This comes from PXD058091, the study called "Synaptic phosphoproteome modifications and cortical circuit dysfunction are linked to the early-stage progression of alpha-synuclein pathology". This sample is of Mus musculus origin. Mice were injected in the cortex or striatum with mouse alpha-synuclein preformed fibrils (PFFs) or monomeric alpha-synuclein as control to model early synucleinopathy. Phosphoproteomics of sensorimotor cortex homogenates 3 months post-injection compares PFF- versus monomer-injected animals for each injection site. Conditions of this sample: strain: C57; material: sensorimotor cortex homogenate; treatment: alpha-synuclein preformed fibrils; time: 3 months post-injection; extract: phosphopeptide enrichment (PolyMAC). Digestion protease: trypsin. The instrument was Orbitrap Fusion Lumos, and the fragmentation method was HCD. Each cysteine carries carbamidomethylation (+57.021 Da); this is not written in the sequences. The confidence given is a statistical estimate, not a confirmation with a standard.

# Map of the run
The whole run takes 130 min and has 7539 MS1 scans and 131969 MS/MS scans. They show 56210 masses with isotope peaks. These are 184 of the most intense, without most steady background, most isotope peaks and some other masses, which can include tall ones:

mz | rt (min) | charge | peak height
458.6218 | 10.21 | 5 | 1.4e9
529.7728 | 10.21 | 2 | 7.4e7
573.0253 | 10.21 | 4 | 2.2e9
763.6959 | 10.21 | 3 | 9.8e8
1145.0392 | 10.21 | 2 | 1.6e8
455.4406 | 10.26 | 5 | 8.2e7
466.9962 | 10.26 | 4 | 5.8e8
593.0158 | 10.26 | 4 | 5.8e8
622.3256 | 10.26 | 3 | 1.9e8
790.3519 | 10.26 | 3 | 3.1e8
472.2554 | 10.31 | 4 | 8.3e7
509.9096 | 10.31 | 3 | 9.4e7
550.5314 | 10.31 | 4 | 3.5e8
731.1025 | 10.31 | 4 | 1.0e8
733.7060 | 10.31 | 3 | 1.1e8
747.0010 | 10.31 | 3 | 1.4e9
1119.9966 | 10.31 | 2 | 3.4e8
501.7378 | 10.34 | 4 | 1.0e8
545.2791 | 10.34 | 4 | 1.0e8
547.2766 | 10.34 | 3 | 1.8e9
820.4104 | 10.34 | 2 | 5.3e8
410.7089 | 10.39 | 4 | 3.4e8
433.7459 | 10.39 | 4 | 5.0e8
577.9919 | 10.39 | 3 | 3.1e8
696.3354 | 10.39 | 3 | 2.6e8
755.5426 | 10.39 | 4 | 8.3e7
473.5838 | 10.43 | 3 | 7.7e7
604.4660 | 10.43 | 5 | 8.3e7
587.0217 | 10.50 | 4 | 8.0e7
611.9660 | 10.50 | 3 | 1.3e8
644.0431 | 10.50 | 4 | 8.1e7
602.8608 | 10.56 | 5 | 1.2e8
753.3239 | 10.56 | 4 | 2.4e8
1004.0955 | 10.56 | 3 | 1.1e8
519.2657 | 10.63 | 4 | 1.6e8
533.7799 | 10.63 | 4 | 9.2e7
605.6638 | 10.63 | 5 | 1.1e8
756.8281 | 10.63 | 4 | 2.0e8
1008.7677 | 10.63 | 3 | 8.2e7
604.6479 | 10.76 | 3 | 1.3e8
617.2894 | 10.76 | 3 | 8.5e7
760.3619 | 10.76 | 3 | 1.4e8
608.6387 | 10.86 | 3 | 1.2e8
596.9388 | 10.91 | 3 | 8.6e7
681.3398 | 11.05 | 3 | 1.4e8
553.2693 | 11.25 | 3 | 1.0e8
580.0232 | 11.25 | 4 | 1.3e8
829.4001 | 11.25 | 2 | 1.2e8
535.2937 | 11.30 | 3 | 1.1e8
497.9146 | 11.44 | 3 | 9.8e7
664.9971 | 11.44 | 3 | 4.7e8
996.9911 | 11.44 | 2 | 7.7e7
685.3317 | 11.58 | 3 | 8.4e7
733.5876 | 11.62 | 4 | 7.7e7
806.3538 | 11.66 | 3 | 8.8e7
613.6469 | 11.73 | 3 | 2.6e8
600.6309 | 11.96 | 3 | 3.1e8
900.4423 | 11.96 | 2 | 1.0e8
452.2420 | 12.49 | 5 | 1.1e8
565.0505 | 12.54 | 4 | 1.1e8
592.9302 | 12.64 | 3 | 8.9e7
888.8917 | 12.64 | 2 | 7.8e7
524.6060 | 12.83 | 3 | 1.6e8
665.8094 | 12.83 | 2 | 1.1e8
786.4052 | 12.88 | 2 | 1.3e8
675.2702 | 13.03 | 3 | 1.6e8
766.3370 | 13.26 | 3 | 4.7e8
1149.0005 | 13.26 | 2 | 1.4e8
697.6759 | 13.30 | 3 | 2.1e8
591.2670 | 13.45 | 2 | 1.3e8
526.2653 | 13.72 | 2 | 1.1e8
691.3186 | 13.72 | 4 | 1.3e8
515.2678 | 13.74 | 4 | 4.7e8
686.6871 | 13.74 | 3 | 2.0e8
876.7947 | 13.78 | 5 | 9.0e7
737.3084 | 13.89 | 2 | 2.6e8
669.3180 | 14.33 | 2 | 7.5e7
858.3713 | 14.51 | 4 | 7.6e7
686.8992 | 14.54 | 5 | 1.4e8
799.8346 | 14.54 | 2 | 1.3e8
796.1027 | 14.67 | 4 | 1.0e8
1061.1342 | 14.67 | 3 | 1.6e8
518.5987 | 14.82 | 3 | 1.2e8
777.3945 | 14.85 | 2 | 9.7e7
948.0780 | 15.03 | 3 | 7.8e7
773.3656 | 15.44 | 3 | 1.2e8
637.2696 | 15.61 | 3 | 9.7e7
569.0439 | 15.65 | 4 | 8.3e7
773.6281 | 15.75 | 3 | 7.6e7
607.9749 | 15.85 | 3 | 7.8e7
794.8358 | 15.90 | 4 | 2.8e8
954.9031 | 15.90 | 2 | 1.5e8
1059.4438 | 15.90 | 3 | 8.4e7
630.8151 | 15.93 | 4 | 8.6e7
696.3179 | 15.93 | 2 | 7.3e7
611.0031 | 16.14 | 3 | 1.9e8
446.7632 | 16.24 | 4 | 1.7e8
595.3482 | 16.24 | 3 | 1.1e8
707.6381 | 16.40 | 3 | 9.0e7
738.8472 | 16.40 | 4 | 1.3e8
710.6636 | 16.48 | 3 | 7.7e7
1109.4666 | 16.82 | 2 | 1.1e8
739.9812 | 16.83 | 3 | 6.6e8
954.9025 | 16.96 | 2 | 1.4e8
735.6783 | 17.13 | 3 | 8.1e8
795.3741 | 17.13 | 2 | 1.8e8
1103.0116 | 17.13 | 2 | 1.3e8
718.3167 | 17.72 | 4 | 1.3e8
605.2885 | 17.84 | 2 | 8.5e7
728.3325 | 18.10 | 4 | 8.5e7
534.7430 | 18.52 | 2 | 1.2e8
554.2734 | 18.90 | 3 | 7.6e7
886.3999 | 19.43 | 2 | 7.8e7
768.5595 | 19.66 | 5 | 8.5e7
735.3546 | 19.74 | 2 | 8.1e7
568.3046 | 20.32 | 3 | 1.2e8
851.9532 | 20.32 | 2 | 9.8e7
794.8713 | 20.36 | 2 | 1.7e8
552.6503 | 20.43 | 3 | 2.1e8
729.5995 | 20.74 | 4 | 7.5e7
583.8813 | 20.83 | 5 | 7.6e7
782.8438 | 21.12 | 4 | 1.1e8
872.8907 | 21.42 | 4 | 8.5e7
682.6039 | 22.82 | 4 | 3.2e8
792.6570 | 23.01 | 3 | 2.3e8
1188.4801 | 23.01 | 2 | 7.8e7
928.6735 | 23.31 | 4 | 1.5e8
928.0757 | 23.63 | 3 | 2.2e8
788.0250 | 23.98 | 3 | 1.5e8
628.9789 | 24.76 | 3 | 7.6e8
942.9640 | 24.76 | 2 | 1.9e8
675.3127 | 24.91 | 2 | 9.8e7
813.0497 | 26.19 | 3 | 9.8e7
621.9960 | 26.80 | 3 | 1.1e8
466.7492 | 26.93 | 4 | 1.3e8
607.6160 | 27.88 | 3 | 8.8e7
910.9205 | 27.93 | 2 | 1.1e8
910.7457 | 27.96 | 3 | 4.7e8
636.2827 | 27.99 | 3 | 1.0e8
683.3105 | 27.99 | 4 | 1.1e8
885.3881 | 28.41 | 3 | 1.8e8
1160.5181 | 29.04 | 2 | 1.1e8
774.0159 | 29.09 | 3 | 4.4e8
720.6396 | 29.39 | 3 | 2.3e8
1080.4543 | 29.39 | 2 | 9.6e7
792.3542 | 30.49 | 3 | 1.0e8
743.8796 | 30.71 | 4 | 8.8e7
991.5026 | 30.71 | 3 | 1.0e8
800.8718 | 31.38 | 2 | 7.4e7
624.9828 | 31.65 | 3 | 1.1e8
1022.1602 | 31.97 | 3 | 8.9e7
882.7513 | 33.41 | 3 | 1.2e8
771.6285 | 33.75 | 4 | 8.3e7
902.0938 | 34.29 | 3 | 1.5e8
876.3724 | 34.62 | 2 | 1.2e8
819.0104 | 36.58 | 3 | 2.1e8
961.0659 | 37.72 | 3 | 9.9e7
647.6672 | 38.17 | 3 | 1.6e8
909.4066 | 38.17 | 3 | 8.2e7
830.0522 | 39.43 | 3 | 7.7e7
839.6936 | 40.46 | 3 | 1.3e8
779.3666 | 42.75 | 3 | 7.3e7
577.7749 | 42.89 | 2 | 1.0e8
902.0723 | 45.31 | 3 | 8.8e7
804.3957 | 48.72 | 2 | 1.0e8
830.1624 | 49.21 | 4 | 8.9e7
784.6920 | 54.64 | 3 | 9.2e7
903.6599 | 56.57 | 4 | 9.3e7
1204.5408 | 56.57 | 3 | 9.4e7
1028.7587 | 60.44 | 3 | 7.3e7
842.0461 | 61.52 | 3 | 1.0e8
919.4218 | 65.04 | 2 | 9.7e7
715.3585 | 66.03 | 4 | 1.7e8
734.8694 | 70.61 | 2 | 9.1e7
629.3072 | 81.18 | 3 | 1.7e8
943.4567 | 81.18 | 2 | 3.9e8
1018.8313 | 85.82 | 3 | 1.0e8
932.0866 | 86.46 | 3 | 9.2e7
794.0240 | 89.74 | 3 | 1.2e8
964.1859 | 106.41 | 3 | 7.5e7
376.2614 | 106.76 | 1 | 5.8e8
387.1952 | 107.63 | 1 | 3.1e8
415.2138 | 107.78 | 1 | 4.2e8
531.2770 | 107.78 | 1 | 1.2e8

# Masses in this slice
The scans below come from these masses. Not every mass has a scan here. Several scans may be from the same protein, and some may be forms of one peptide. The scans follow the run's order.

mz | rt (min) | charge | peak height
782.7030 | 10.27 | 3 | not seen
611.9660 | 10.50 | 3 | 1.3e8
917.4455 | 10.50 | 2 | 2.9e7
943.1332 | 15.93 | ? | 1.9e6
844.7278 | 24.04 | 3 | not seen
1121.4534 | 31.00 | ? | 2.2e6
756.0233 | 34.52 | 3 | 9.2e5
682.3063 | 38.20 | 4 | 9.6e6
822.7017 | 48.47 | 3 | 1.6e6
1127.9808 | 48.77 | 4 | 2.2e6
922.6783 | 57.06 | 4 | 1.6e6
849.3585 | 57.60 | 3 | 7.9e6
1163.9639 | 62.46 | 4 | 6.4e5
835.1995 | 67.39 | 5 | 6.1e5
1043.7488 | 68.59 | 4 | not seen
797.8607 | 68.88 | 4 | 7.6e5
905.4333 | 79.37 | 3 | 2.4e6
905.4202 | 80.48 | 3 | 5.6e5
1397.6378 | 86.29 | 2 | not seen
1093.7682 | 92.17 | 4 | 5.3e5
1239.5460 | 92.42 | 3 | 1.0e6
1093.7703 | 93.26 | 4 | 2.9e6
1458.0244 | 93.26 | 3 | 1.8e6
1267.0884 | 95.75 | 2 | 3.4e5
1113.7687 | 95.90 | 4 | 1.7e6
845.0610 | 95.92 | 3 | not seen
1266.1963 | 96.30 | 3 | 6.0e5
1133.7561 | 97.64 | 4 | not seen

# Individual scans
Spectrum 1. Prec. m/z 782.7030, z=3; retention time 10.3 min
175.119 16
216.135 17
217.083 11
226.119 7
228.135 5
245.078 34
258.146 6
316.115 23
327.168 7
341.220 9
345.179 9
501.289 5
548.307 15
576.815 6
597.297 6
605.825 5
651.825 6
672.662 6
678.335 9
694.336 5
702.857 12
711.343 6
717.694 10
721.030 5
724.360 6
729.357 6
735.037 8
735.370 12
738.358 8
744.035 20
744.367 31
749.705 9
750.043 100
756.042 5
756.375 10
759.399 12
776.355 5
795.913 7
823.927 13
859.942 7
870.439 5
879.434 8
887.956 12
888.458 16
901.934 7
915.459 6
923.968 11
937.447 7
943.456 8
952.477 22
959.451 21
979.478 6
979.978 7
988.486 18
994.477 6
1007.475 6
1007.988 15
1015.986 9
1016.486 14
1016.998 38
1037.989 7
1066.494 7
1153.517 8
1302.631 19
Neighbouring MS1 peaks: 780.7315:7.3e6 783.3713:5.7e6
Top candidate: DEALDEENKPGGQQDKTSEQK (0.90)
Peak assignments:
a2	217.083
b2	245.078
y2-NH3	258.146
b3	316.115
y12^2	651.825
y16^2	901.934
y17^2	959.451
y18-NH3^2	1007.475
y18^2	1015.986
y18^2 iso1	1016.486
y12	1302.631

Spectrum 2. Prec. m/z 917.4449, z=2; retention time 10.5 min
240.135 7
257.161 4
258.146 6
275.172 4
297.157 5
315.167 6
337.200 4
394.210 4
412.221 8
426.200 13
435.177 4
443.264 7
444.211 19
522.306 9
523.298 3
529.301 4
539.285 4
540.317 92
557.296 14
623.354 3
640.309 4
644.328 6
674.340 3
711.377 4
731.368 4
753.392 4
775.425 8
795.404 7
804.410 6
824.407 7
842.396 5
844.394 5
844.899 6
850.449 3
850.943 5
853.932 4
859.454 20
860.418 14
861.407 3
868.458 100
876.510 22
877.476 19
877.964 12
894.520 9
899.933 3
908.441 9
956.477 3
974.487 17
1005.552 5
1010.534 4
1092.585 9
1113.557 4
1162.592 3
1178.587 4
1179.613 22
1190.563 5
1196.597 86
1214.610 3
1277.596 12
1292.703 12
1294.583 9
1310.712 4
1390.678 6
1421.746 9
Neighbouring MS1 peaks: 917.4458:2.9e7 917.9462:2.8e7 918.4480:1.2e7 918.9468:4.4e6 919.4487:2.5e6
Top candidate: GEKELSSEPRT(+79.97)PPAQK (0.99)
Peak assignments:
y2-H2O	257.161
y2-NH3	258.146
y2	275.172
b3-H2O	297.157
b3	315.167
int. PPAQ	394.210
b4-H2O	426.200
int. PRT(+79.97)	435.177
y4	443.264
b4	444.211
a5	529.301
b5-H2O	539.285
y5	540.317
b5	557.296
y6-H3PO4	623.354
b6	644.328
y13-H3PO4^2	711.377
b7	731.368
y14-H3PO4^2	775.425
b15-H3PO4^2	795.404
y14^2	824.407
b8-H2O	842.396
b15^2	844.394
b15^2 iso1	844.899
p-H3PO4^2	868.458
y8-H3PO4	876.510
p-H2O^2	908.441
y8-H2O	956.477
y8	974.487
y9-H3PO4	1005.552
y10-H3PO4	1092.585
b10	1113.557
y11-H3PO4	1179.613
y10	1190.563
b11-H3PO4	1196.597
y11	1277.596
y12-H3PO4	1292.703
b11	1294.583
y12	1390.678
y13-H3PO4	1421.746

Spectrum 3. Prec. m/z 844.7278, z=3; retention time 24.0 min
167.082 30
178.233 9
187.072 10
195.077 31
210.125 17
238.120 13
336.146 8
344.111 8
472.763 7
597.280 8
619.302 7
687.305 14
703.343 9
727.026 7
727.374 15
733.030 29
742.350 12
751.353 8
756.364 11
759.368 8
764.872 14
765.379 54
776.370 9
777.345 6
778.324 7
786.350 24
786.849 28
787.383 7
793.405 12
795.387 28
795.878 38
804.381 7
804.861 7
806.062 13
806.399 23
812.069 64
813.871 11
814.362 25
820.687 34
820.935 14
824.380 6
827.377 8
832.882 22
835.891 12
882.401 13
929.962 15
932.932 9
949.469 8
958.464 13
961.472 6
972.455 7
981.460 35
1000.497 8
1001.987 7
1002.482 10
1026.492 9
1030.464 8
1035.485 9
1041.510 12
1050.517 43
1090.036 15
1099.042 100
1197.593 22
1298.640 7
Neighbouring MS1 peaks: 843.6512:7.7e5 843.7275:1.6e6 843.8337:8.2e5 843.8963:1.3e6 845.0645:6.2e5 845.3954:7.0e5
Top candidate: AS(+79.97)PPPSGPPSAAHTPFHQSPVEEK (0.90)
Peak assignments:
b3-H3PO4	238.120
int. PFHQS	597.280
b14-H3PO4^2	619.302
y21^3	733.030
y22^3	765.379
p-H3PO4^3	812.069
y17^2	929.962
y18-H2O^2	949.469
y18^2	958.464
y19^2	1001.987
y19^2 iso1	1002.482
y20-H2O^2	1041.510
y20^2	1050.517
y21-H2O^2	1090.036
y21^2	1099.042
y10	1197.593
y11	1298.640

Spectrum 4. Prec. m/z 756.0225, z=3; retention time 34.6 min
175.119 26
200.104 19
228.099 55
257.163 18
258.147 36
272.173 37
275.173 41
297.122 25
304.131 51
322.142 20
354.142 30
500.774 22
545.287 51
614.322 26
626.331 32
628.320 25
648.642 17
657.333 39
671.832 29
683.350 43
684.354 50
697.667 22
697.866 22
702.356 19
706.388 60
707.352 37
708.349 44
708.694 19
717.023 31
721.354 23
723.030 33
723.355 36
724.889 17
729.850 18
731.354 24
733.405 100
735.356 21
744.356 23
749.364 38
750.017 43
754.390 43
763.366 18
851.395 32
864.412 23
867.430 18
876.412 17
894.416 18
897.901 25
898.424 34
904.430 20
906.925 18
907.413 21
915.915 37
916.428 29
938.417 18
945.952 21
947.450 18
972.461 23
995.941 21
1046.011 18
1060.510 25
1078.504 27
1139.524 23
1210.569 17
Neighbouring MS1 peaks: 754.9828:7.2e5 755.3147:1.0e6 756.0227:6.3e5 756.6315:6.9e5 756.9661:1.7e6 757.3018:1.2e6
Top candidate: SSFLEDKSTT(+79.97)PKEMTLDQK picked at isotope +1 (0.50) / SSFLEDKST(+79.97)TPKEMTLDQK picked at isotope +1 (0.25) / SSFLEDKS(+79.97)TTPKEMTLDQK picked at isotope +1 (0.10)
The peaks do not settle the modification site.
Peak assignments, assuming the first:
y2-H2O	257.163
y2-NH3	258.147
y2	275.173
b3-H2O	304.131
b3	322.142
y9^2	545.287
y16^3	648.642
y17^3	697.667
p-H3PO4^3	723.030
p-NH3^3	750.017
y14^2	851.395
y7	864.412
b8-H2O	876.412
b8	894.416
y15-H2O^2	906.925
y15-NH3^2	907.413
y15^2	915.915
b16^2	938.417
y16^2	972.461
b17^2	995.941
b10-H3PO4	1078.504

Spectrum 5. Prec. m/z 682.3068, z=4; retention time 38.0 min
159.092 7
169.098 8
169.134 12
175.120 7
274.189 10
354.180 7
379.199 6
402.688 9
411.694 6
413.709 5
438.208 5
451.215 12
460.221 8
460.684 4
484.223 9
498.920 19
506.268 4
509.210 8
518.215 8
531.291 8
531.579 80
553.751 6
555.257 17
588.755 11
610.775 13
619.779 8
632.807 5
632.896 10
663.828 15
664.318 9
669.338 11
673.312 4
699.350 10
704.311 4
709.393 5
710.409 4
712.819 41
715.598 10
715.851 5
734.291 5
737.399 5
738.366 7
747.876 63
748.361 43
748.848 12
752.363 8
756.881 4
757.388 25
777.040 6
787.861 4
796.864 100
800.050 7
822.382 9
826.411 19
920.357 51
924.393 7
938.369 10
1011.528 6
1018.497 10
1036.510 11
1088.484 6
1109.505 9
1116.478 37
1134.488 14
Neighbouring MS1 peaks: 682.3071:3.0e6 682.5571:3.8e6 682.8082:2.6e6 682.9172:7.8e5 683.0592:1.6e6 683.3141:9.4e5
Top candidate: ETS(+79.97)PTRGEPVPAWEGKS(+79.97)PEQEVR (0.80) / ET(+79.97)SPTRGEPVPAWEGKS(+79.97)PEQEVR (0.15) / ETSPT(+79.97)RGEPVPAWEGKS(+79.97)PEQEVR (0.05)
The peaks do not settle the modification site.
Peak assignments, assuming the first:
immonium W	159.092
int. PA	169.098
y1	175.120
y2	274.189
y6^2	379.199
y7-H3PO4^2	413.709
b8-H2O^2	460.684
int. PAWE	484.223
y9-H3PO4^2	506.268
b9-H2O^2	509.210
b9^2	518.215
y4	531.291
y13^3	531.579
y9^2	555.257
y10-H2O^2	610.775
y10^2	619.779
y11-H3PO4^2	663.828
int. PAWEGK	669.338
y12-H3PO4^2	699.350
y11-NH3^2	704.311
y11^2	712.819
b6-H2O	734.291
y13-H3PO4^2	747.876
y6	757.388
y20^3	777.040
y13-H2O^2	787.861
y13^2	796.864
y7-H3PO4	826.411
b8-H2O	920.357
y7	924.393
b8	938.369
y9-H3PO4	1011.528
b10-H3PO4	1036.510
y9	1109.505
b10-H2O	1116.478
b10	1134.488

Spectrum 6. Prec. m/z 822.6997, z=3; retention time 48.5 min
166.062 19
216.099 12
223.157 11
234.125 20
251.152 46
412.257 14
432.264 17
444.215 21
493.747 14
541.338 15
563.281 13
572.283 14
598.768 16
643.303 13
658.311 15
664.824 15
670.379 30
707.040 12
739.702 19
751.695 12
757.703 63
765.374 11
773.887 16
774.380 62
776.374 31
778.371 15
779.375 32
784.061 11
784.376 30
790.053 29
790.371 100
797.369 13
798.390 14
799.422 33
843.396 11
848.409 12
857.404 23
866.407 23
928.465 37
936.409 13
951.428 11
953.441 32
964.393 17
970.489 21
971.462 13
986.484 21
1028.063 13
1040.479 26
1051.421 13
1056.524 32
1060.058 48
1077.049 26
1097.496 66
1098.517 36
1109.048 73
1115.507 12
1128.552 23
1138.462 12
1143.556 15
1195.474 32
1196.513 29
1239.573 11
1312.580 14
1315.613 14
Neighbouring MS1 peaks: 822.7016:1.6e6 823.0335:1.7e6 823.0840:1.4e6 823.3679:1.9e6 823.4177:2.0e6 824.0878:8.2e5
Top candidate: KVAELEEEQSQGSSSYS(+79.97)DWVK (0.95)
Peak assignments:
y3	432.264
b5	541.338
b10-H2O^2	563.281
b10^2	572.283
b12^2	664.824
b6	670.379
y6-H3PO4	779.375
p-H3PO4^3	790.053
b7	799.422
y7-H3PO4	866.407
b8	928.465
y8-H3PO4	953.441
y7	964.393
y9-H3PO4	1040.479
y8	1051.421
b9	1056.524
y10-H3PO4	1097.496
y9	1138.462
b10	1143.556
y10	1195.474
y12-H3PO4	1312.580

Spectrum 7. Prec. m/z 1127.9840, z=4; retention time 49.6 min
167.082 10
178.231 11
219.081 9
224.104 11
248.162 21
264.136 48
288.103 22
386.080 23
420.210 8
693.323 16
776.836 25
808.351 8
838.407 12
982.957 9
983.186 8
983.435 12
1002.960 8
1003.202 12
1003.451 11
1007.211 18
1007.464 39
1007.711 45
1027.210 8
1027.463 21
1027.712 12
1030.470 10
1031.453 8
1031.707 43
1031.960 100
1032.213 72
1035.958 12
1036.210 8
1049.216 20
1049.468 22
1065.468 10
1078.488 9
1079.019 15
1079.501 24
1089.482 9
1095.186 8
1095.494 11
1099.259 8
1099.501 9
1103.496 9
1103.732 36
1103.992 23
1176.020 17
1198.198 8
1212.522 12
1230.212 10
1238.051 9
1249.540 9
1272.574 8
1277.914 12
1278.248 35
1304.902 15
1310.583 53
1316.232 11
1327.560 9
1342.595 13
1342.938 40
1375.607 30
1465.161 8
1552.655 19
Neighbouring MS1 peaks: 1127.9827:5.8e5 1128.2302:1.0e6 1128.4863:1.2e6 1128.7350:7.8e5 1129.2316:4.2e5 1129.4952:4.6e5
Top candidate: M(+15.99)AS(+79.97)PPPSGPPSAAHTPFHQS(+79.97)PVEEKSEPQDFQEDSWGDTK (0.55) / M(+15.99)AS(+79.97)PPPSGPPSAAHT(+79.97)PFHQSPVEEKSEPQDFQEDSWGDTK (0.15) / M(+15.99)AS(+79.97)PPPS(+79.97)GPPSAAHTPFHQSPVEEKSEPQDFQEDSWGDTK (0.10) / M(+15.99)AS(+79.97)PPPSGPPS(+79.97)AAHTPFHQSPVEEKSEPQDFQEDSWGDTK (0.05) / something unlisted (0.15)
The peaks do not settle the modification site.
Peak assignments, assuming the first:
b2	219.081
y2	248.162
b3-H3PO4	288.103
b3	386.080
y4	420.210
y6	693.323
y13^2	776.836
y7	808.351
y37^4	1031.707
y37^4 iso1	1031.960
y37^4 iso2	1032.213
y9	1065.468
p-H3PO4^4	1103.496
y20^2	1176.020
y10	1212.522
y32^3	1230.212
y34^3	1278.248
y35^3	1310.583
y11	1327.560
y36^3	1342.938
y25-H3PO4^2	1465.161
y13	1552.655

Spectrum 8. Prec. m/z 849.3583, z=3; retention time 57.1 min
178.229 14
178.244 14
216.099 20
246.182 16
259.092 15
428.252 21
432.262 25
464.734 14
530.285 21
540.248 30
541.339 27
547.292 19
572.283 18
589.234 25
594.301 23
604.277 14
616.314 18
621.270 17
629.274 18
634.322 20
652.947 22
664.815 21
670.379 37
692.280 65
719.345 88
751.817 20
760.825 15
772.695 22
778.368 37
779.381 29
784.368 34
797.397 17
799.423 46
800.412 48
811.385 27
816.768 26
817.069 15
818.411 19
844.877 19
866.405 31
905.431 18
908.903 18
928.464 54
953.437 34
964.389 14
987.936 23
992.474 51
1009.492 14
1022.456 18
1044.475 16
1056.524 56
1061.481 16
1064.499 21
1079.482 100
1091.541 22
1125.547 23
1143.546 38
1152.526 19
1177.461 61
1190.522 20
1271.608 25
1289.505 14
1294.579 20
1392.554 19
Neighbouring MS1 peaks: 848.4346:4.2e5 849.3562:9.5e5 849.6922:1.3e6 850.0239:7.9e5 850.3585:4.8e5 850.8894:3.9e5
Relative to scan 6, this peptide measures about 79.98 Da heavier. Recurring here: that scan's b6, b7, b8, b9, b10, b10^2, y3 and y7.
Top candidate: KVAELEEEQSQGS(+79.97)SS(+79.97)YSDWVK (0.65) / KVAELEEEQSQGS(+79.97)SSYS(+79.97)DWVK (0.25)
The peaks do not settle the modification site.
Peak assignments, assuming the first:
int. QS	216.099
y2	246.182
int. EE	259.092
b4	428.252
y3	432.262
b8^2	464.734
b5	541.339
y4	547.292
b10^2	572.283
y10-H3PO4^2	589.234
y5-H2O	616.314
y5	634.322
b6	670.379
y6-H2O	779.381
b7	799.423
y7-H3PO4	866.405
b8	928.464
y8-H3PO4	953.437
y7	964.389
b9	1056.524
b10-H2O	1125.547
b10	1143.546
y10-H3PO4	1177.461
b11	1271.608
y12-H3PO4	1392.554

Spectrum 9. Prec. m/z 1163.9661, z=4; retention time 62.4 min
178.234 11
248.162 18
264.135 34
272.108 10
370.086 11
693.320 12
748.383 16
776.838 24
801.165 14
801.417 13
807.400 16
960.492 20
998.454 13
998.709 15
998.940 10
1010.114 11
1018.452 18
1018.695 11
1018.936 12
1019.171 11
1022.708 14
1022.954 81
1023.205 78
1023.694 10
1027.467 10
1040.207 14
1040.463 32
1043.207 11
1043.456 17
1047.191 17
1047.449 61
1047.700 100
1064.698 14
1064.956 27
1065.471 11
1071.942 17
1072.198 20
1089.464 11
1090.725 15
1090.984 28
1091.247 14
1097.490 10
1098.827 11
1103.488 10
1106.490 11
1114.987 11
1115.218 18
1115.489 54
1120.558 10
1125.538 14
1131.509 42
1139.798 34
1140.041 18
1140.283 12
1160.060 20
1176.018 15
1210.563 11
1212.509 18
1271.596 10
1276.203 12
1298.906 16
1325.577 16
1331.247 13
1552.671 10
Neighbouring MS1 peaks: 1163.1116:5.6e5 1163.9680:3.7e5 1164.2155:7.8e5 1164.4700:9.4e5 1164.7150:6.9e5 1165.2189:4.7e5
Top candidate: MAS(+79.97)PPPS(+79.97)GPPSAAHT(+79.97)PFHQS(+79.97)PVEEKSEPQDFQEDSWGDTK (0.20) / MAS(+79.97)PPPSGPPS(+79.97)AAHT(+79.97)PFHQS(+79.97)PVEEKSEPQDFQEDSWGDTK (0.15) / MAS(+79.97)PPPS(+79.97)GPPS(+79.97)AAHTPFHQS(+79.97)PVEEKSEPQDFQEDSWGDTK (0.10) / something unlisted (0.55)
The peaks do not settle the modification site.
Peak assignments, assuming the first:
y2	248.162
b3-H3PO4	272.108
b3	370.086
y6	693.320
y13^2	776.838
y9-H2O	1047.449
y20^2	1176.018
y10	1212.509
y13	1552.671

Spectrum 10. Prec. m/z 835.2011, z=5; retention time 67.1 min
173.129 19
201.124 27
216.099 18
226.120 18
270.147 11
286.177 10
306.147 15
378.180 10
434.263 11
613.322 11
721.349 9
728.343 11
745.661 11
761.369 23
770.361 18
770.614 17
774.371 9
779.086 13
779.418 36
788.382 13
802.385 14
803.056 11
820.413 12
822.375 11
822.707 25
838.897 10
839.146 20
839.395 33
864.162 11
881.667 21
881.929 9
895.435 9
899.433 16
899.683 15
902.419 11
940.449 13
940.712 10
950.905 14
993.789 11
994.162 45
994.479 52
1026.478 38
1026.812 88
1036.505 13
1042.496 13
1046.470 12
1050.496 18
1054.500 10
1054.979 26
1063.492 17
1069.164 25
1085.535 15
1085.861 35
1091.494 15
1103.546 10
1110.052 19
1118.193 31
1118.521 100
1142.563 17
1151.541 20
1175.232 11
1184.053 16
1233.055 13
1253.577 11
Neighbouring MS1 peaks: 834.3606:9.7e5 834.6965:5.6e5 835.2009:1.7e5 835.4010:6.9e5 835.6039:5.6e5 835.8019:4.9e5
Top candidate: LSSQYAAVFGAPGHALHPGEPALGEVEERCLS(+79.97)PDDSTVK (0.90)
Peak assignments:
a2	173.129
b2	201.124
int. GAP	226.120
b3-H2O	270.147
int. YAA	306.147
y4	434.263
int. PGHALH	613.322
b7	721.349
y7	761.369
y22^3	822.375
y22^3 iso1	822.707
y16^2	950.905
y28^3	1026.478
y28^3 iso1	1026.812
y19-H3PO4^2	1042.496
y30^3	1069.164
y19^2	1091.494
y31^3	1118.193
y31^3 iso1	1118.521
y22-H3PO4^2	1184.053
y22^2	1233.055

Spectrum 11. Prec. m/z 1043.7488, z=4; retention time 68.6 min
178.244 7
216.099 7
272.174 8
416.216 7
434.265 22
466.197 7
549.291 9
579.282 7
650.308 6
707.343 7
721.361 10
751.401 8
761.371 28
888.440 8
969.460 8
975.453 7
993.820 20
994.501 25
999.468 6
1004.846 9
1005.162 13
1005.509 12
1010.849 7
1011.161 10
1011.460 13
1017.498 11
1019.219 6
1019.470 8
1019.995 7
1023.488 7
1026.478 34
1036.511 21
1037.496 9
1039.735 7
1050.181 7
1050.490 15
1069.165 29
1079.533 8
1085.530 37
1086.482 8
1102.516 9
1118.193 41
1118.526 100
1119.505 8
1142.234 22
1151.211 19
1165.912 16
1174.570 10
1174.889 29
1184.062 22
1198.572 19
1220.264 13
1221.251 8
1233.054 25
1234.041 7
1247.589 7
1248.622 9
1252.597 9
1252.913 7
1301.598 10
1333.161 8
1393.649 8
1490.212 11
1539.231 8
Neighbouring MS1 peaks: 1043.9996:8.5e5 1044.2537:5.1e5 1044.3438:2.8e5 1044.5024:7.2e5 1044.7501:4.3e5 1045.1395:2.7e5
Same neutral mass as scan 10, at another charge. Shared peaks include scan 10's b7, y4, y7, y22^2, y28^3, y30^3 and y31^3.
Top candidate: LSSQYAAVFGAPGHALHPGEPALGEVEERCLS(+79.97)PDDSTVK (0.90)
Peak assignments:
int. SQ	216.099
b4	416.216
y4	434.265
int. SSQY	466.197
y5	549.291
b5	579.282
b7	721.361
y7	761.371
y28^3	1026.478
y30^3	1069.165
y31^3	1118.193
y31^3 iso1	1118.526
y32^3	1151.211
y33^3	1174.889
y22-H3PO4^2	1184.062
y34^3	1198.572
y22^2	1233.054
y23-H3PO4^2	1252.597
y35^3	1252.913
y23^2	1301.598
y25^2	1393.649
y28-H3PO4^2	1490.212
y28^2	1539.231

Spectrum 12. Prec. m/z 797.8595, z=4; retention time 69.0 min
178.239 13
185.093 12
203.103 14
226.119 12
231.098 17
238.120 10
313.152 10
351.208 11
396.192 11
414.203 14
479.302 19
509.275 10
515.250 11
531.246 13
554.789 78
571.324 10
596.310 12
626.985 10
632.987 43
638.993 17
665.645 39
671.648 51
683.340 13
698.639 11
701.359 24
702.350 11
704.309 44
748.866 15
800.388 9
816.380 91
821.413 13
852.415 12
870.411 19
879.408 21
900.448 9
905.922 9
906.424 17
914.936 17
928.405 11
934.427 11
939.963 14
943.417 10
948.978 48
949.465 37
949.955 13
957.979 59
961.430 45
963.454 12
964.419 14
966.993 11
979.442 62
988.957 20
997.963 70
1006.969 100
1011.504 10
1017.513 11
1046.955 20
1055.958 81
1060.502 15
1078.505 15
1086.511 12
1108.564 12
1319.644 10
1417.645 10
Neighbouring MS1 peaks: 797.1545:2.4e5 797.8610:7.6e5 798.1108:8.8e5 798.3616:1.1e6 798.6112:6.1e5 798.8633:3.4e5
Top candidate: TEATQGLDYVPSAGTIS(+79.97)PTS(+79.97)SLEEDKGFK (0.30) / TEATQGLDYVPSAGTIS(+79.97)PTSS(+79.97)LEEDKGFK (0.25) / TEATQGLDYVPSAGTIS(+79.97)PT(+79.97)SSLEEDKGFK (0.15) / TEATQGLDYVPSAGT(+79.97)IS(+79.97)PTSSLEEDKGFK (0.05) / something unlisted (0.25)
The peaks do not settle the modification site.
Peak assignments, assuming the first:
int. PS	185.093
a2	203.103
b2	231.098
int. PSAG	313.152
y3	351.208
int. QGLD	414.203
y4	479.302
b5	531.246
b7-H2O	683.340
b7	701.359
y19^3	704.309
y14-H3PO4^2	800.388
b8	816.380
y7	852.415
y16-H3PO4^2	879.408
y17-H3PO4^2	914.936
y16^2	928.405
b9-H2O	961.430
b9	979.442
y19-H3PO4^2	1006.969
y19-H2O^2	1046.955
y19^2	1055.958
b10-H2O	1060.502
b10	1078.505
y12-H3PO4	1319.644
y12	1417.645

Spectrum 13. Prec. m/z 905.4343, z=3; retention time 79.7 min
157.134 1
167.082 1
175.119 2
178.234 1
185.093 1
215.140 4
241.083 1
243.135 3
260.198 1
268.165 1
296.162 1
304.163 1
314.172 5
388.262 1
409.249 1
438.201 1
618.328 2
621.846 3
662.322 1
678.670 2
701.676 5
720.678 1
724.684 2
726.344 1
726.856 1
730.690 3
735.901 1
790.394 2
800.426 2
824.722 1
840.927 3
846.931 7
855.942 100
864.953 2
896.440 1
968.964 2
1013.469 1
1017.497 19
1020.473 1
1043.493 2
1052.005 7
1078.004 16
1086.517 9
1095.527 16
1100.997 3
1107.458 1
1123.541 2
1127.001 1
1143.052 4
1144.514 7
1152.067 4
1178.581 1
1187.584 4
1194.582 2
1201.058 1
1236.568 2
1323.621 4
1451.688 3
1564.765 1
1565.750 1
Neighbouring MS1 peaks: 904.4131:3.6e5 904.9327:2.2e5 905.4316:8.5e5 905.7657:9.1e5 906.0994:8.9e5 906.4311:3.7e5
Top candidate: ELALSS(+79.97)PEDLTQDFEELKREER (0.90)
Peak assignments:
y1	175.119
a2	215.140
b2	243.135
b3-H2O	296.162
y2	304.163
b3	314.172
b4-H2O	409.249
y9^2	618.328
y12^2	790.394
y20^3	824.722
y13^2	846.931
y15^2	968.964
y16^2	1017.497
y17-H3PO4^2	1052.005
y18-H3PO4^2	1095.527
y17^2	1100.997
y18^2	1144.514
y19-H3PO4^2	1152.067
y20-H3PO4^2	1187.584
y19^2	1201.058
y20^2	1236.568

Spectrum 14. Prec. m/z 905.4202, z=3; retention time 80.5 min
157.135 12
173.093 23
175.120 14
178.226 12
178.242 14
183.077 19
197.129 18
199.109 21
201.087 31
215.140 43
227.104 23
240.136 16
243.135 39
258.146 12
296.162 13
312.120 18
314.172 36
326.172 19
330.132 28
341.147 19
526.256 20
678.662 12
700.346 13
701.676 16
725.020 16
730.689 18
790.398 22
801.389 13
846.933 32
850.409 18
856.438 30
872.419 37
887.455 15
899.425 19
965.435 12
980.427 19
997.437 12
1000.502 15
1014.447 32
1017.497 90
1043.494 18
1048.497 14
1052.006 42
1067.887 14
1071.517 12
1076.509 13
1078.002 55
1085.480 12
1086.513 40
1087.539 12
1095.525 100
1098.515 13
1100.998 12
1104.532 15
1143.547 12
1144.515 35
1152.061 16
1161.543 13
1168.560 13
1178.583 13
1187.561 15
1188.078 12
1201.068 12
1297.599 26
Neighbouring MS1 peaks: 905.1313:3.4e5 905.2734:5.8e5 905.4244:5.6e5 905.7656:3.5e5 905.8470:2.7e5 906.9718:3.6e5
The same precursor as scan 13. Recurring here: scan 13's b3, y1, y12^2, y13^2, y16^2, y17^2, y18^2 and y19^2.
Top candidate: ELALSS(+79.97)PEDLTQDFEELKREER (0.90)
Peak assignments:
y1	175.120
a2	215.140
b2	243.135
b3-H2O	296.162
b3	314.172
y12^2	790.398
y13^2	846.933
p-H2O^3	899.425
y16^2	1017.497
y17-H3PO4^2	1052.006
y18-H3PO4^2	1095.525
y17^2	1100.998
y18^2	1144.515
y19-H3PO4^2	1152.061
y19^2	1201.068

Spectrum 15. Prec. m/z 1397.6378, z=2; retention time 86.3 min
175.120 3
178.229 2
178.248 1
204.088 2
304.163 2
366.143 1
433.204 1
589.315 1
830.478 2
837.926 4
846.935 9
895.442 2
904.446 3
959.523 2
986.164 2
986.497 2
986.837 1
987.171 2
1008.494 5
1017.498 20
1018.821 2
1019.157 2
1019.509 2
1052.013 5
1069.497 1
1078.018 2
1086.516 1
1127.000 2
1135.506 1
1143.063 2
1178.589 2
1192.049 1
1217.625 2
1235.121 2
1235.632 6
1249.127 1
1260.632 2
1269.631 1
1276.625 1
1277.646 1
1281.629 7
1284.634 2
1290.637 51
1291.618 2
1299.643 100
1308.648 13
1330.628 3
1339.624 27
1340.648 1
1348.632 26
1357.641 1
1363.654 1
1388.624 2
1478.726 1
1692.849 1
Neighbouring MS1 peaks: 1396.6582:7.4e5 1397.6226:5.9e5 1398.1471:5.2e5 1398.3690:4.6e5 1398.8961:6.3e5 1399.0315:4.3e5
Compared with scan 13, the neutral mass is about 79.98 Da heavier. Shared peaks include scan 13's y1, y2, y13^2 and y16^2.
Top candidate: ELALS(+79.97)S(+79.97)PEDLTQDFEELKREER (0.90)
Peak assignments:
y1	175.120
y2	304.163
y3	433.204
y4	589.315
y6	830.478
y13-H2O^2	837.926
y13^2	846.935
y14-H2O^2	895.442
y14^2	904.446
y7	959.523
y16-H2O^2	1008.494
y16^2	1017.498
y17-H3PO4^2	1052.013
y18-H3PO4^2	1135.506
y19-H3PO4^2	1192.049
y9-H2O	1217.625
y9	1235.632
p-H3PO4^2	1348.632
p-H2O^2	1388.624
y11	1478.726
y13	1692.849

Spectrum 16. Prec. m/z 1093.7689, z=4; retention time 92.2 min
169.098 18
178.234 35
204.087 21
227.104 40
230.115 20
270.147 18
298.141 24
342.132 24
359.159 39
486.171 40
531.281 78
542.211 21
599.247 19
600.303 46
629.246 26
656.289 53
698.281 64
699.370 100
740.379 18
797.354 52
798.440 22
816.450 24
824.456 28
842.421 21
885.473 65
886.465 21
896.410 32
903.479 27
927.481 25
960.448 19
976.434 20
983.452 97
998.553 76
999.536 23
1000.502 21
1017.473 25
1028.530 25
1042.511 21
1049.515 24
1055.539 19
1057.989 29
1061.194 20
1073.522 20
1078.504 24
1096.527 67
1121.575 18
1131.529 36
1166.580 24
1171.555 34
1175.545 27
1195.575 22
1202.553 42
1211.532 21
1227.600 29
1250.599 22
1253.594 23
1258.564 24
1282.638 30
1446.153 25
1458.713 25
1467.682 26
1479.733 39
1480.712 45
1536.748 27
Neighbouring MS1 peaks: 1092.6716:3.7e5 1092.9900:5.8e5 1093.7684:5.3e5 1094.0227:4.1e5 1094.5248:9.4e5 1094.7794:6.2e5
Top candidate: TQEPAEPQKDELLGFTDQSFSPEDAESLSVLSVVS(+79.97)PDTAK (0.90)
Peak assignments:
int. PA	169.098
int. EP	227.104
b2	230.115
int. EPA	298.141
b3-NH3	342.132
b3	359.159
y5	531.281
int. PEDAE	542.211
y6-H3PO4	600.303
int. PEDAES	629.246
b6	656.289
y6	698.281
y7-H3PO4	699.370
b13^2	740.379
y7	797.354
y8-H3PO4	798.440
b15^2	842.421
y9-H3PO4	885.473
y8	896.410
y9	983.452
y10-H3PO4	998.553
b19^2	1057.989
y10-H2O	1078.504
y10	1096.527
b20^2	1131.529
y11	1195.575
y12	1282.638
b13	1479.733
b14	1536.748

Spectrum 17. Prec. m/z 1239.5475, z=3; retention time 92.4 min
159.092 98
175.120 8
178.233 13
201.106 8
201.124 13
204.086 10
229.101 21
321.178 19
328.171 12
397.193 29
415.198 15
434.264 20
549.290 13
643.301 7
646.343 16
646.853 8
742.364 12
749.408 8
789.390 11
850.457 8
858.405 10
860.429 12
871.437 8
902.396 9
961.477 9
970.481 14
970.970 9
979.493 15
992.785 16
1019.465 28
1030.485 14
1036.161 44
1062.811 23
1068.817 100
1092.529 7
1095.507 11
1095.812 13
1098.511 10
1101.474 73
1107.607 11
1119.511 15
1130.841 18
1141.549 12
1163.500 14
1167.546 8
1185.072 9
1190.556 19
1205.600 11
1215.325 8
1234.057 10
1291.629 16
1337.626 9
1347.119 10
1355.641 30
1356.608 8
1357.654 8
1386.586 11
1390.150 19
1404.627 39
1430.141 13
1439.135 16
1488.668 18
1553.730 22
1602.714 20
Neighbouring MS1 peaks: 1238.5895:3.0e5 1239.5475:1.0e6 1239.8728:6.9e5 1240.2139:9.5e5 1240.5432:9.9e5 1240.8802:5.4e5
Top candidate: DLWPMVS(+79.97)PEDTQSLSFSEES(+79.97)PSKETSLDISSK (0.65) / DLWPMVS(+79.97)PEDTQSLSFS(+79.97)EESPSKETSLDISSK (0.25) / DLWPMVS(+79.97)PEDTQSLS(+79.97)FSEESPSKETSLDISSK (0.05)
The peaks do not settle the modification site.
Peak assignments, assuming the first:
immonium W	159.092
int. PM-CO	201.106
a2	201.124
int. PM	229.101
y3	321.178
int. PMV	328.171
b3-H2O	397.193
b3	415.198
y4	434.264
y5	549.290
b5	643.301
y12^2	646.343
b6	742.364
y7	749.408
y8	850.457
y16^2	902.396
y9-H2O	961.477
y9	979.493
y18^2	1019.465
y29^3	1101.474
y10	1107.607
y20^2	1119.511
y30^3	1163.500
y22-H3PO4^2	1185.072
y22^2	1234.057
y25-H3PO4^2	1355.641
y25^2	1404.627
y26-H3PO4^2	1439.135
y27-H3PO4^2	1488.668
y29-H3PO4^2	1602.714

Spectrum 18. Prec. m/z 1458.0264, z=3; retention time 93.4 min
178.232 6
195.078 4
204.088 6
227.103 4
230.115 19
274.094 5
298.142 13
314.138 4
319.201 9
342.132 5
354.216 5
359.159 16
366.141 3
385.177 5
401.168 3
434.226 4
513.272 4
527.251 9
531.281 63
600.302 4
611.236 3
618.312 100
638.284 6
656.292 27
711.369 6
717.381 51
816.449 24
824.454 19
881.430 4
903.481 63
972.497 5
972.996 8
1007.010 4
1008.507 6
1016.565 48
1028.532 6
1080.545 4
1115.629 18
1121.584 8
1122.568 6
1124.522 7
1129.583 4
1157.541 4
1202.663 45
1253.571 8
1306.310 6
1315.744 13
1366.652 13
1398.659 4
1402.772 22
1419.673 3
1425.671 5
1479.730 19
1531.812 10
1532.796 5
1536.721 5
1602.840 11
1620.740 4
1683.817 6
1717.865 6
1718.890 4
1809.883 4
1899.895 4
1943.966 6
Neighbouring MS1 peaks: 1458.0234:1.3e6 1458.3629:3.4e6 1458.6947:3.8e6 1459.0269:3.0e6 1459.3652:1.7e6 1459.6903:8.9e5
Same neutral mass as scan 16, in a different charge state. A modification may sit on another residue here, which would move the fragments between the two sites. Shared peaks include scan 16's b2, b3, b6, b13 and y5.
Top candidate: TQEPAEPQKDELLGFTDQSFS(+79.97)PEDAESLSVLSVVSPDTAK (0.95)
Peak assignments:
int. EP	227.103
b2	230.115
int. EPA	298.142
int. PDT	314.138
y3	319.201
b3-NH3	342.132
int. PQK	354.216
b3	359.159
int. SPDT	401.168
y4	434.226
y5-H2O	513.272
b5	527.251
y5	531.281
y6-H2O	600.302
y6	618.312
b6-H2O	638.284
b6	656.292
int. PQKDEL	711.369
y7	717.381
y8	816.449
y9	903.481
y19^2	972.497
y19^2 iso1	972.996
y20-H3PO4^2	1007.010
y10	1016.565
y21-H3PO4^2	1080.545
y11	1115.629
b10	1124.522
y12	1202.663
b11	1253.571
y13	1315.744
b12	1366.652
y14	1402.772
b13	1479.730
y15	1531.812
b28-H3PO4^2	1536.721
y16	1602.840
b15	1683.817
y17	1717.865
y34-H3PO4^2	1809.883
b17	1899.895
y19	1943.966

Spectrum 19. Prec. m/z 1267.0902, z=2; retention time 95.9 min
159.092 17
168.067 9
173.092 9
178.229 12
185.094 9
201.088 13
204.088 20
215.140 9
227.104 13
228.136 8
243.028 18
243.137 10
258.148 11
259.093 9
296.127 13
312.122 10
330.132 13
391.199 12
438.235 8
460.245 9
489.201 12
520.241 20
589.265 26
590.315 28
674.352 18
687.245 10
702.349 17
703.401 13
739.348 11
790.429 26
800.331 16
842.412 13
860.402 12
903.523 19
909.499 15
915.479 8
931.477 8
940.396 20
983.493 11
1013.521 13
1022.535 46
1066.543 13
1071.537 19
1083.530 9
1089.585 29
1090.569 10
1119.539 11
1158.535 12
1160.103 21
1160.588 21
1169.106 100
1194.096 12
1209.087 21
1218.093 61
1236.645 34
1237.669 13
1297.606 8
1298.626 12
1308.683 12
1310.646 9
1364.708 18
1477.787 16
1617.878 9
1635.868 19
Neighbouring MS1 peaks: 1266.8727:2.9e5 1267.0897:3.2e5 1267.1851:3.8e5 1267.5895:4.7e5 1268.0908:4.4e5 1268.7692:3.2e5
Top candidate: (-17.03)-QLS(+79.97)PES(+79.97)LGTLQFGELSLGKEEK (0.98)
Peak assignments:
int. TL	215.140
int. PE	227.104
y2-H2O	258.148
int. EE	259.093
b4-H3PO4	391.199
b5-H3PO4	520.241
y5	590.315
y12-NH3^2	674.352
b6-H3PO4	687.245
y6	703.401
y7	790.429
b7-H3PO4	800.331
y8	903.523
y17-H3PO4^2	909.499
y19-H3PO4^2	1022.535
y19^2	1071.537
y10	1089.585
p-H3PO4^2	1218.093
y11	1236.645
y12	1364.708
y13	1477.787
y15-H2O	1617.878
y15	1635.868

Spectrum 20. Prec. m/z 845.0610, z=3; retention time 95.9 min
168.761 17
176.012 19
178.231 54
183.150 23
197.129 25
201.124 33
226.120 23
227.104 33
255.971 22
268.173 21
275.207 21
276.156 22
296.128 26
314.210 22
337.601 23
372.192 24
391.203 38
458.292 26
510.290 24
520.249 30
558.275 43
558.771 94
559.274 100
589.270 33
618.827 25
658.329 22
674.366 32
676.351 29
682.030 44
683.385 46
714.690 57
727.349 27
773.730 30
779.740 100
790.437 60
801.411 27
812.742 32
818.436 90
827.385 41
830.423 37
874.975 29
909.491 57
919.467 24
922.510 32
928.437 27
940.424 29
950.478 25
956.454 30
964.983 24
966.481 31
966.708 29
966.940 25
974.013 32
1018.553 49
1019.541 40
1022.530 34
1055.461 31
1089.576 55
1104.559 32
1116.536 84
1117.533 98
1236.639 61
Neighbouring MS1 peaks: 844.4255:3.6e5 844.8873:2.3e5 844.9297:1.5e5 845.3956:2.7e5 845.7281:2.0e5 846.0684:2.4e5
Same neutral mass as scan 19, in a different charge state and at about the same time. Recurring here: that scan's y7, y10 and y11.
Top candidate: (-17.03)-QLS(+79.97)PES(+79.97)LGTLQFGELSLGKEEK (0.90)
Peak assignments:
a2	197.129
y2	276.156
int. LSL	314.210
b4-H3PO4	391.203
b5-H3PO4	520.249
y11^2	618.827
y7	790.437
y15^2	818.436
y16^2	874.975
y17-H3PO4^2	909.491
y18-H3PO4^2	974.013
y19-H3PO4^2	1022.530
y10	1089.576
y11	1236.639

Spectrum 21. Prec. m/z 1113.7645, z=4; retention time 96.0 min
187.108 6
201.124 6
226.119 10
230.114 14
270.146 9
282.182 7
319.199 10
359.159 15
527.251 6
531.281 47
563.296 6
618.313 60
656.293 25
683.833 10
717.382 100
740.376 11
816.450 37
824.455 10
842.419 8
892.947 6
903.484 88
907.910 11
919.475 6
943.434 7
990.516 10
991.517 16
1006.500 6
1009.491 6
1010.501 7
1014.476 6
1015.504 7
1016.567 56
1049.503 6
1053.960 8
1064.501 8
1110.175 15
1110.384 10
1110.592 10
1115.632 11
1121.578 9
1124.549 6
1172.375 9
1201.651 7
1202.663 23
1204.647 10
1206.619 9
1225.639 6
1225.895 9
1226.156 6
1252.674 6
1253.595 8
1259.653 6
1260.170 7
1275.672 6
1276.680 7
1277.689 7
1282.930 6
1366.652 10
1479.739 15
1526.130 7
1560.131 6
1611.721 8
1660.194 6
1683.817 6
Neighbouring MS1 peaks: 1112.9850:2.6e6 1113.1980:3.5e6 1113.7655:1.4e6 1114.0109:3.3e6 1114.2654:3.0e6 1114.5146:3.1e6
Top candidate: TQEPAEPQKDELLGFTDQS(+79.97)FS(+79.97)PEDAESLSVLSVVSPDTAK (0.40) / TQEPAEPQKDELLGFTDQSFS(+79.97)PEDAES(+79.97)LSVLSVVSPDTAK (0.35) / TQEPAEPQKDELLGFTDQS(+79.97)FSPEDAES(+79.97)LSVLSVVSPDTAK (0.10) / something unlisted (0.15)
The peaks do not settle the modification site.
Peak assignments, assuming the first:
int. SV	187.108
y2-NH3	201.124
int. PQ	226.119
b2	230.114
y3	319.199
b3	359.159
b5	527.251
y5	531.281
y6	618.313
b6	656.293
b12^2	683.833
y7	717.382
b13^2	740.376
y8	816.450
b15^2	842.419
b16^2	892.947
y9	903.484
b9	1009.491
b9 iso1	1010.501
b18^2	1014.476
y10	1016.567
y11	1115.632
y12	1202.663
b12	1366.652
b13	1479.739
b27-H2O^2	1560.131
b29-H2O^2	1660.194
b15	1683.817

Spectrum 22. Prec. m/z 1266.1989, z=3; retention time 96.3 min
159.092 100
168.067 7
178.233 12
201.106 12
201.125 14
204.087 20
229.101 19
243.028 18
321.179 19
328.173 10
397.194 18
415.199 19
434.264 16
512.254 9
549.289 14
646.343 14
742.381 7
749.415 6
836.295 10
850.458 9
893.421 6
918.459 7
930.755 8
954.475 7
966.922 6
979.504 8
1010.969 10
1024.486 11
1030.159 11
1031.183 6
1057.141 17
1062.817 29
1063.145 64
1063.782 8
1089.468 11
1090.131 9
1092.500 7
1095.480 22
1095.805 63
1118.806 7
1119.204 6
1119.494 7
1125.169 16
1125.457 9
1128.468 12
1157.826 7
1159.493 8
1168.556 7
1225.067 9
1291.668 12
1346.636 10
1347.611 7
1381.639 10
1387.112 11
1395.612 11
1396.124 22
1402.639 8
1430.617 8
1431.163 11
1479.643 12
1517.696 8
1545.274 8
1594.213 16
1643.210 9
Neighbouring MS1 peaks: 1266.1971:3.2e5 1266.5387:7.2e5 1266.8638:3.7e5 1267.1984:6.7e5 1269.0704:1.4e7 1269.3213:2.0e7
Top candidate: DLWPMVS(+79.97)PEDTQS(+79.97)LS(+79.97)FSEESPSKETSLDISSK (0.70) / DLWPMVS(+79.97)PEDT(+79.97)QSLS(+79.97)FSEESPSKETSLDISSK (0.10) / DLWPMVS(+79.97)PEDT(+79.97)QS(+79.97)LSFSEESPSKETSLDISSK (0.05) / something unlisted (0.15)
The peaks do not settle the modification site.
Peak assignments, assuming the first:
immonium W	159.092
a2	201.125
y3	321.179
int. PMV	328.173
b3-H2O	397.194
b3	415.199
y4	434.264
b4	512.254
y5	549.289
y12^2	646.343
y7	749.415
y8	850.458
y9	979.504
y20^2	1159.493
y22-H3PO4^2	1225.067
y12	1291.668
b12-H3PO4	1381.639
y25-H3PO4^2	1395.612
y25-H3PO4^2 iso1	1396.124

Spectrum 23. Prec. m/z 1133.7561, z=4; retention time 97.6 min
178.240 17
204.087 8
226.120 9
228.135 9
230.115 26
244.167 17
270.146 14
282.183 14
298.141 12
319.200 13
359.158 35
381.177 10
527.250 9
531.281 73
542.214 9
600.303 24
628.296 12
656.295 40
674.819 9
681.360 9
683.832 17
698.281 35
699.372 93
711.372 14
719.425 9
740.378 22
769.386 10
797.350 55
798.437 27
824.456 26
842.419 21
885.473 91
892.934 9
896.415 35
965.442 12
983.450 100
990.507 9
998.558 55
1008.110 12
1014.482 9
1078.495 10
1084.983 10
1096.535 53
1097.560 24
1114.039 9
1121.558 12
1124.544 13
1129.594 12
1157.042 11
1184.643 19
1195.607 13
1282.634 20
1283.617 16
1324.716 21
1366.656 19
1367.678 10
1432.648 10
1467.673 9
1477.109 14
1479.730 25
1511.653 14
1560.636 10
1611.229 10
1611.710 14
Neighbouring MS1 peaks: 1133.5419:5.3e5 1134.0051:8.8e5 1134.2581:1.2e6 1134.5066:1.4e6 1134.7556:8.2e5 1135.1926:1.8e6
Top candidate: TQEPAEPQKDELLGFTDQS(+79.97)FS(+79.97)PEDAESLSVLSVVS(+79.97)PDTAK (0.40) / TQEPAEPQKDELLGFTDQSFS(+79.97)PEDAES(+79.97)LSVLSVVS(+79.97)PDTAK (0.30) / TQEPAEPQKDELLGFTDQS(+79.97)FSPEDAES(+79.97)LSVLSVVS(+79.97)PDTAK (0.05) / something unlisted (0.25)
The peaks do not settle the modification site.
Peak assignments, assuming the first:
int. PQ	226.120
b2	230.115
int. EPA	298.141
y3	319.200
b3	359.158
b5	527.250
y5	531.281
int. PEDAE	542.214
y6-H3PO4	600.303
a6	628.296
b6	656.295
b12-H2O^2	674.819
b12^2	683.832
y6	698.281
y7-H3PO4	699.372
int. PQKDEL	711.372
b13^2	740.378
y7	797.350
y8-H3PO4	798.437
b15^2	842.419
y9-H3PO4	885.473
b16^2	892.934
y8	896.415
y9-H2O	965.442
y9	983.450
y10-H3PO4	998.558
b18^2	1014.482
y10	1096.535
y11	1195.607
y12	1282.634
b12	1366.656
b13	1479.730
b27-NH3^2	1560.636

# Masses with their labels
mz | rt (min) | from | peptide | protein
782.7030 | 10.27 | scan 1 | DEALDEENKPGGQQDKTSEQK | Map1a
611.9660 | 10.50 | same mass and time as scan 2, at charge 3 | GEKELSSEPRT(+79.97)PPAQK | Map1a
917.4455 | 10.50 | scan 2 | GEKELSSEPRT(+79.97)PPAQK | Map1a
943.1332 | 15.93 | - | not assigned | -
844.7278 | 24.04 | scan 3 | AS(+79.97)PPPSGPPSAAHTPFHQSPVEEK | Map1a
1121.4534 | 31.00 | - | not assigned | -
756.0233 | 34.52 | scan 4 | SSFLEDKSTT(+79.97)PKEMTLDQK picked at isotope +1 (site uncertain) | Map1a
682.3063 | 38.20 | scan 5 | ETS(+79.97)PTRGEPVPAWEGKS(+79.97)PEQEVR (site uncertain) | Map1a
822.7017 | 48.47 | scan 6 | KVAELEEEQSQGSSSYS(+79.97)DWVK | Map1a
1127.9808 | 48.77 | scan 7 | M(+15.99)AS(+79.97)PPPSGPPSAAHTPFHQS(+79.97)PVEEKSEPQDFQEDSWGDTK (site uncertain) | Map1a
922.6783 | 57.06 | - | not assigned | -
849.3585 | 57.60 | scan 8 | KVAELEEEQSQGS(+79.97)SS(+79.97)YSDWVK (site uncertain) | Map1a
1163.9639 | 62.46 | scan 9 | MAS(+79.97)PPPS(+79.97)GPPSAAHT(+79.97)PFHQS(+79.97)PVEEKSEPQDFQEDSWGDTK (only a guess) | Map1a, if the peptide is right
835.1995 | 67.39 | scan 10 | LSSQYAAVFGAPGHALHPGEPALGEVEERCLS(+79.97)PDDSTVK | Map1a
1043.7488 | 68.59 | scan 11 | LSSQYAAVFGAPGHALHPGEPALGEVEERCLS(+79.97)PDDSTVK | Map1a
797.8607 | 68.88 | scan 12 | TEATQGLDYVPSAGTIS(+79.97)PTS(+79.97)SLEEDKGFK (only a guess) | Map1a, if the peptide is right
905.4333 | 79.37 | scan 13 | ELALSS(+79.97)PEDLTQDFEELKREER | Map1a
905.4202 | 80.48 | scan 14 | ELALSS(+79.97)PEDLTQDFEELKREER | Map1a
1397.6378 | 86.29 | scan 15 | ELALS(+79.97)S(+79.97)PEDLTQDFEELKREER | Map1a
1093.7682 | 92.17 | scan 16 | TQEPAEPQKDELLGFTDQSFSPEDAESLSVLSVVS(+79.97)PDTAK | Map1a
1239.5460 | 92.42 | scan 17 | DLWPMVS(+79.97)PEDTQSLSFSEES(+79.97)PSKETSLDISSK (site uncertain) | Map1a
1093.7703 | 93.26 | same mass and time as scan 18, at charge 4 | TQEPAEPQKDELLGFTDQSFS(+79.97)PEDAESLSVLSVVSPDTAK | Map1a
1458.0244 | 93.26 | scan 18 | TQEPAEPQKDELLGFTDQSFS(+79.97)PEDAESLSVLSVVSPDTAK | Map1a
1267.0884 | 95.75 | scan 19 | (-17.03)-QLS(+79.97)PES(+79.97)LGTLQFGELSLGKEEK | Map1a
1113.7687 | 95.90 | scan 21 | TQEPAEPQKDELLGFTDQS(+79.97)FS(+79.97)PEDAESLSVLSVVSPDTAK (site uncertain) | Map1a
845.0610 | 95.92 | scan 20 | (-17.03)-QLS(+79.97)PES(+79.97)LGTLQFGELSLGKEEK | Map1a
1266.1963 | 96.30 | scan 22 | DLWPMVS(+79.97)PEDTQS(+79.97)LS(+79.97)FSEESPSKETSLDISSK (site uncertain) | Map1a
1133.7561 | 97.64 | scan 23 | TQEPAEPQKDELLGFTDQS(+79.97)FS(+79.97)PEDAESLSVLSVVS(+79.97)PDTAK (only a guess) | Map1a, if the peptide is right

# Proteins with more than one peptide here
- Scans 1, 2, 3, 4, 5, 6, 7, 8, 10, 11, 13, 14, 15, 16, 17, 18, 19, 20, 21 and 22: 12 peptides of Microtubule-associated protein 1A (Map1a, Q9QYR6). These scans cover residues 105-125, 494-509, 522-543, 950-1028, 1113-1152, 1171-1224, 1376-1396, 1561-1579 and 1632-1654 of its 2776 residues. Scans 9, 12 and 23 may belong here too.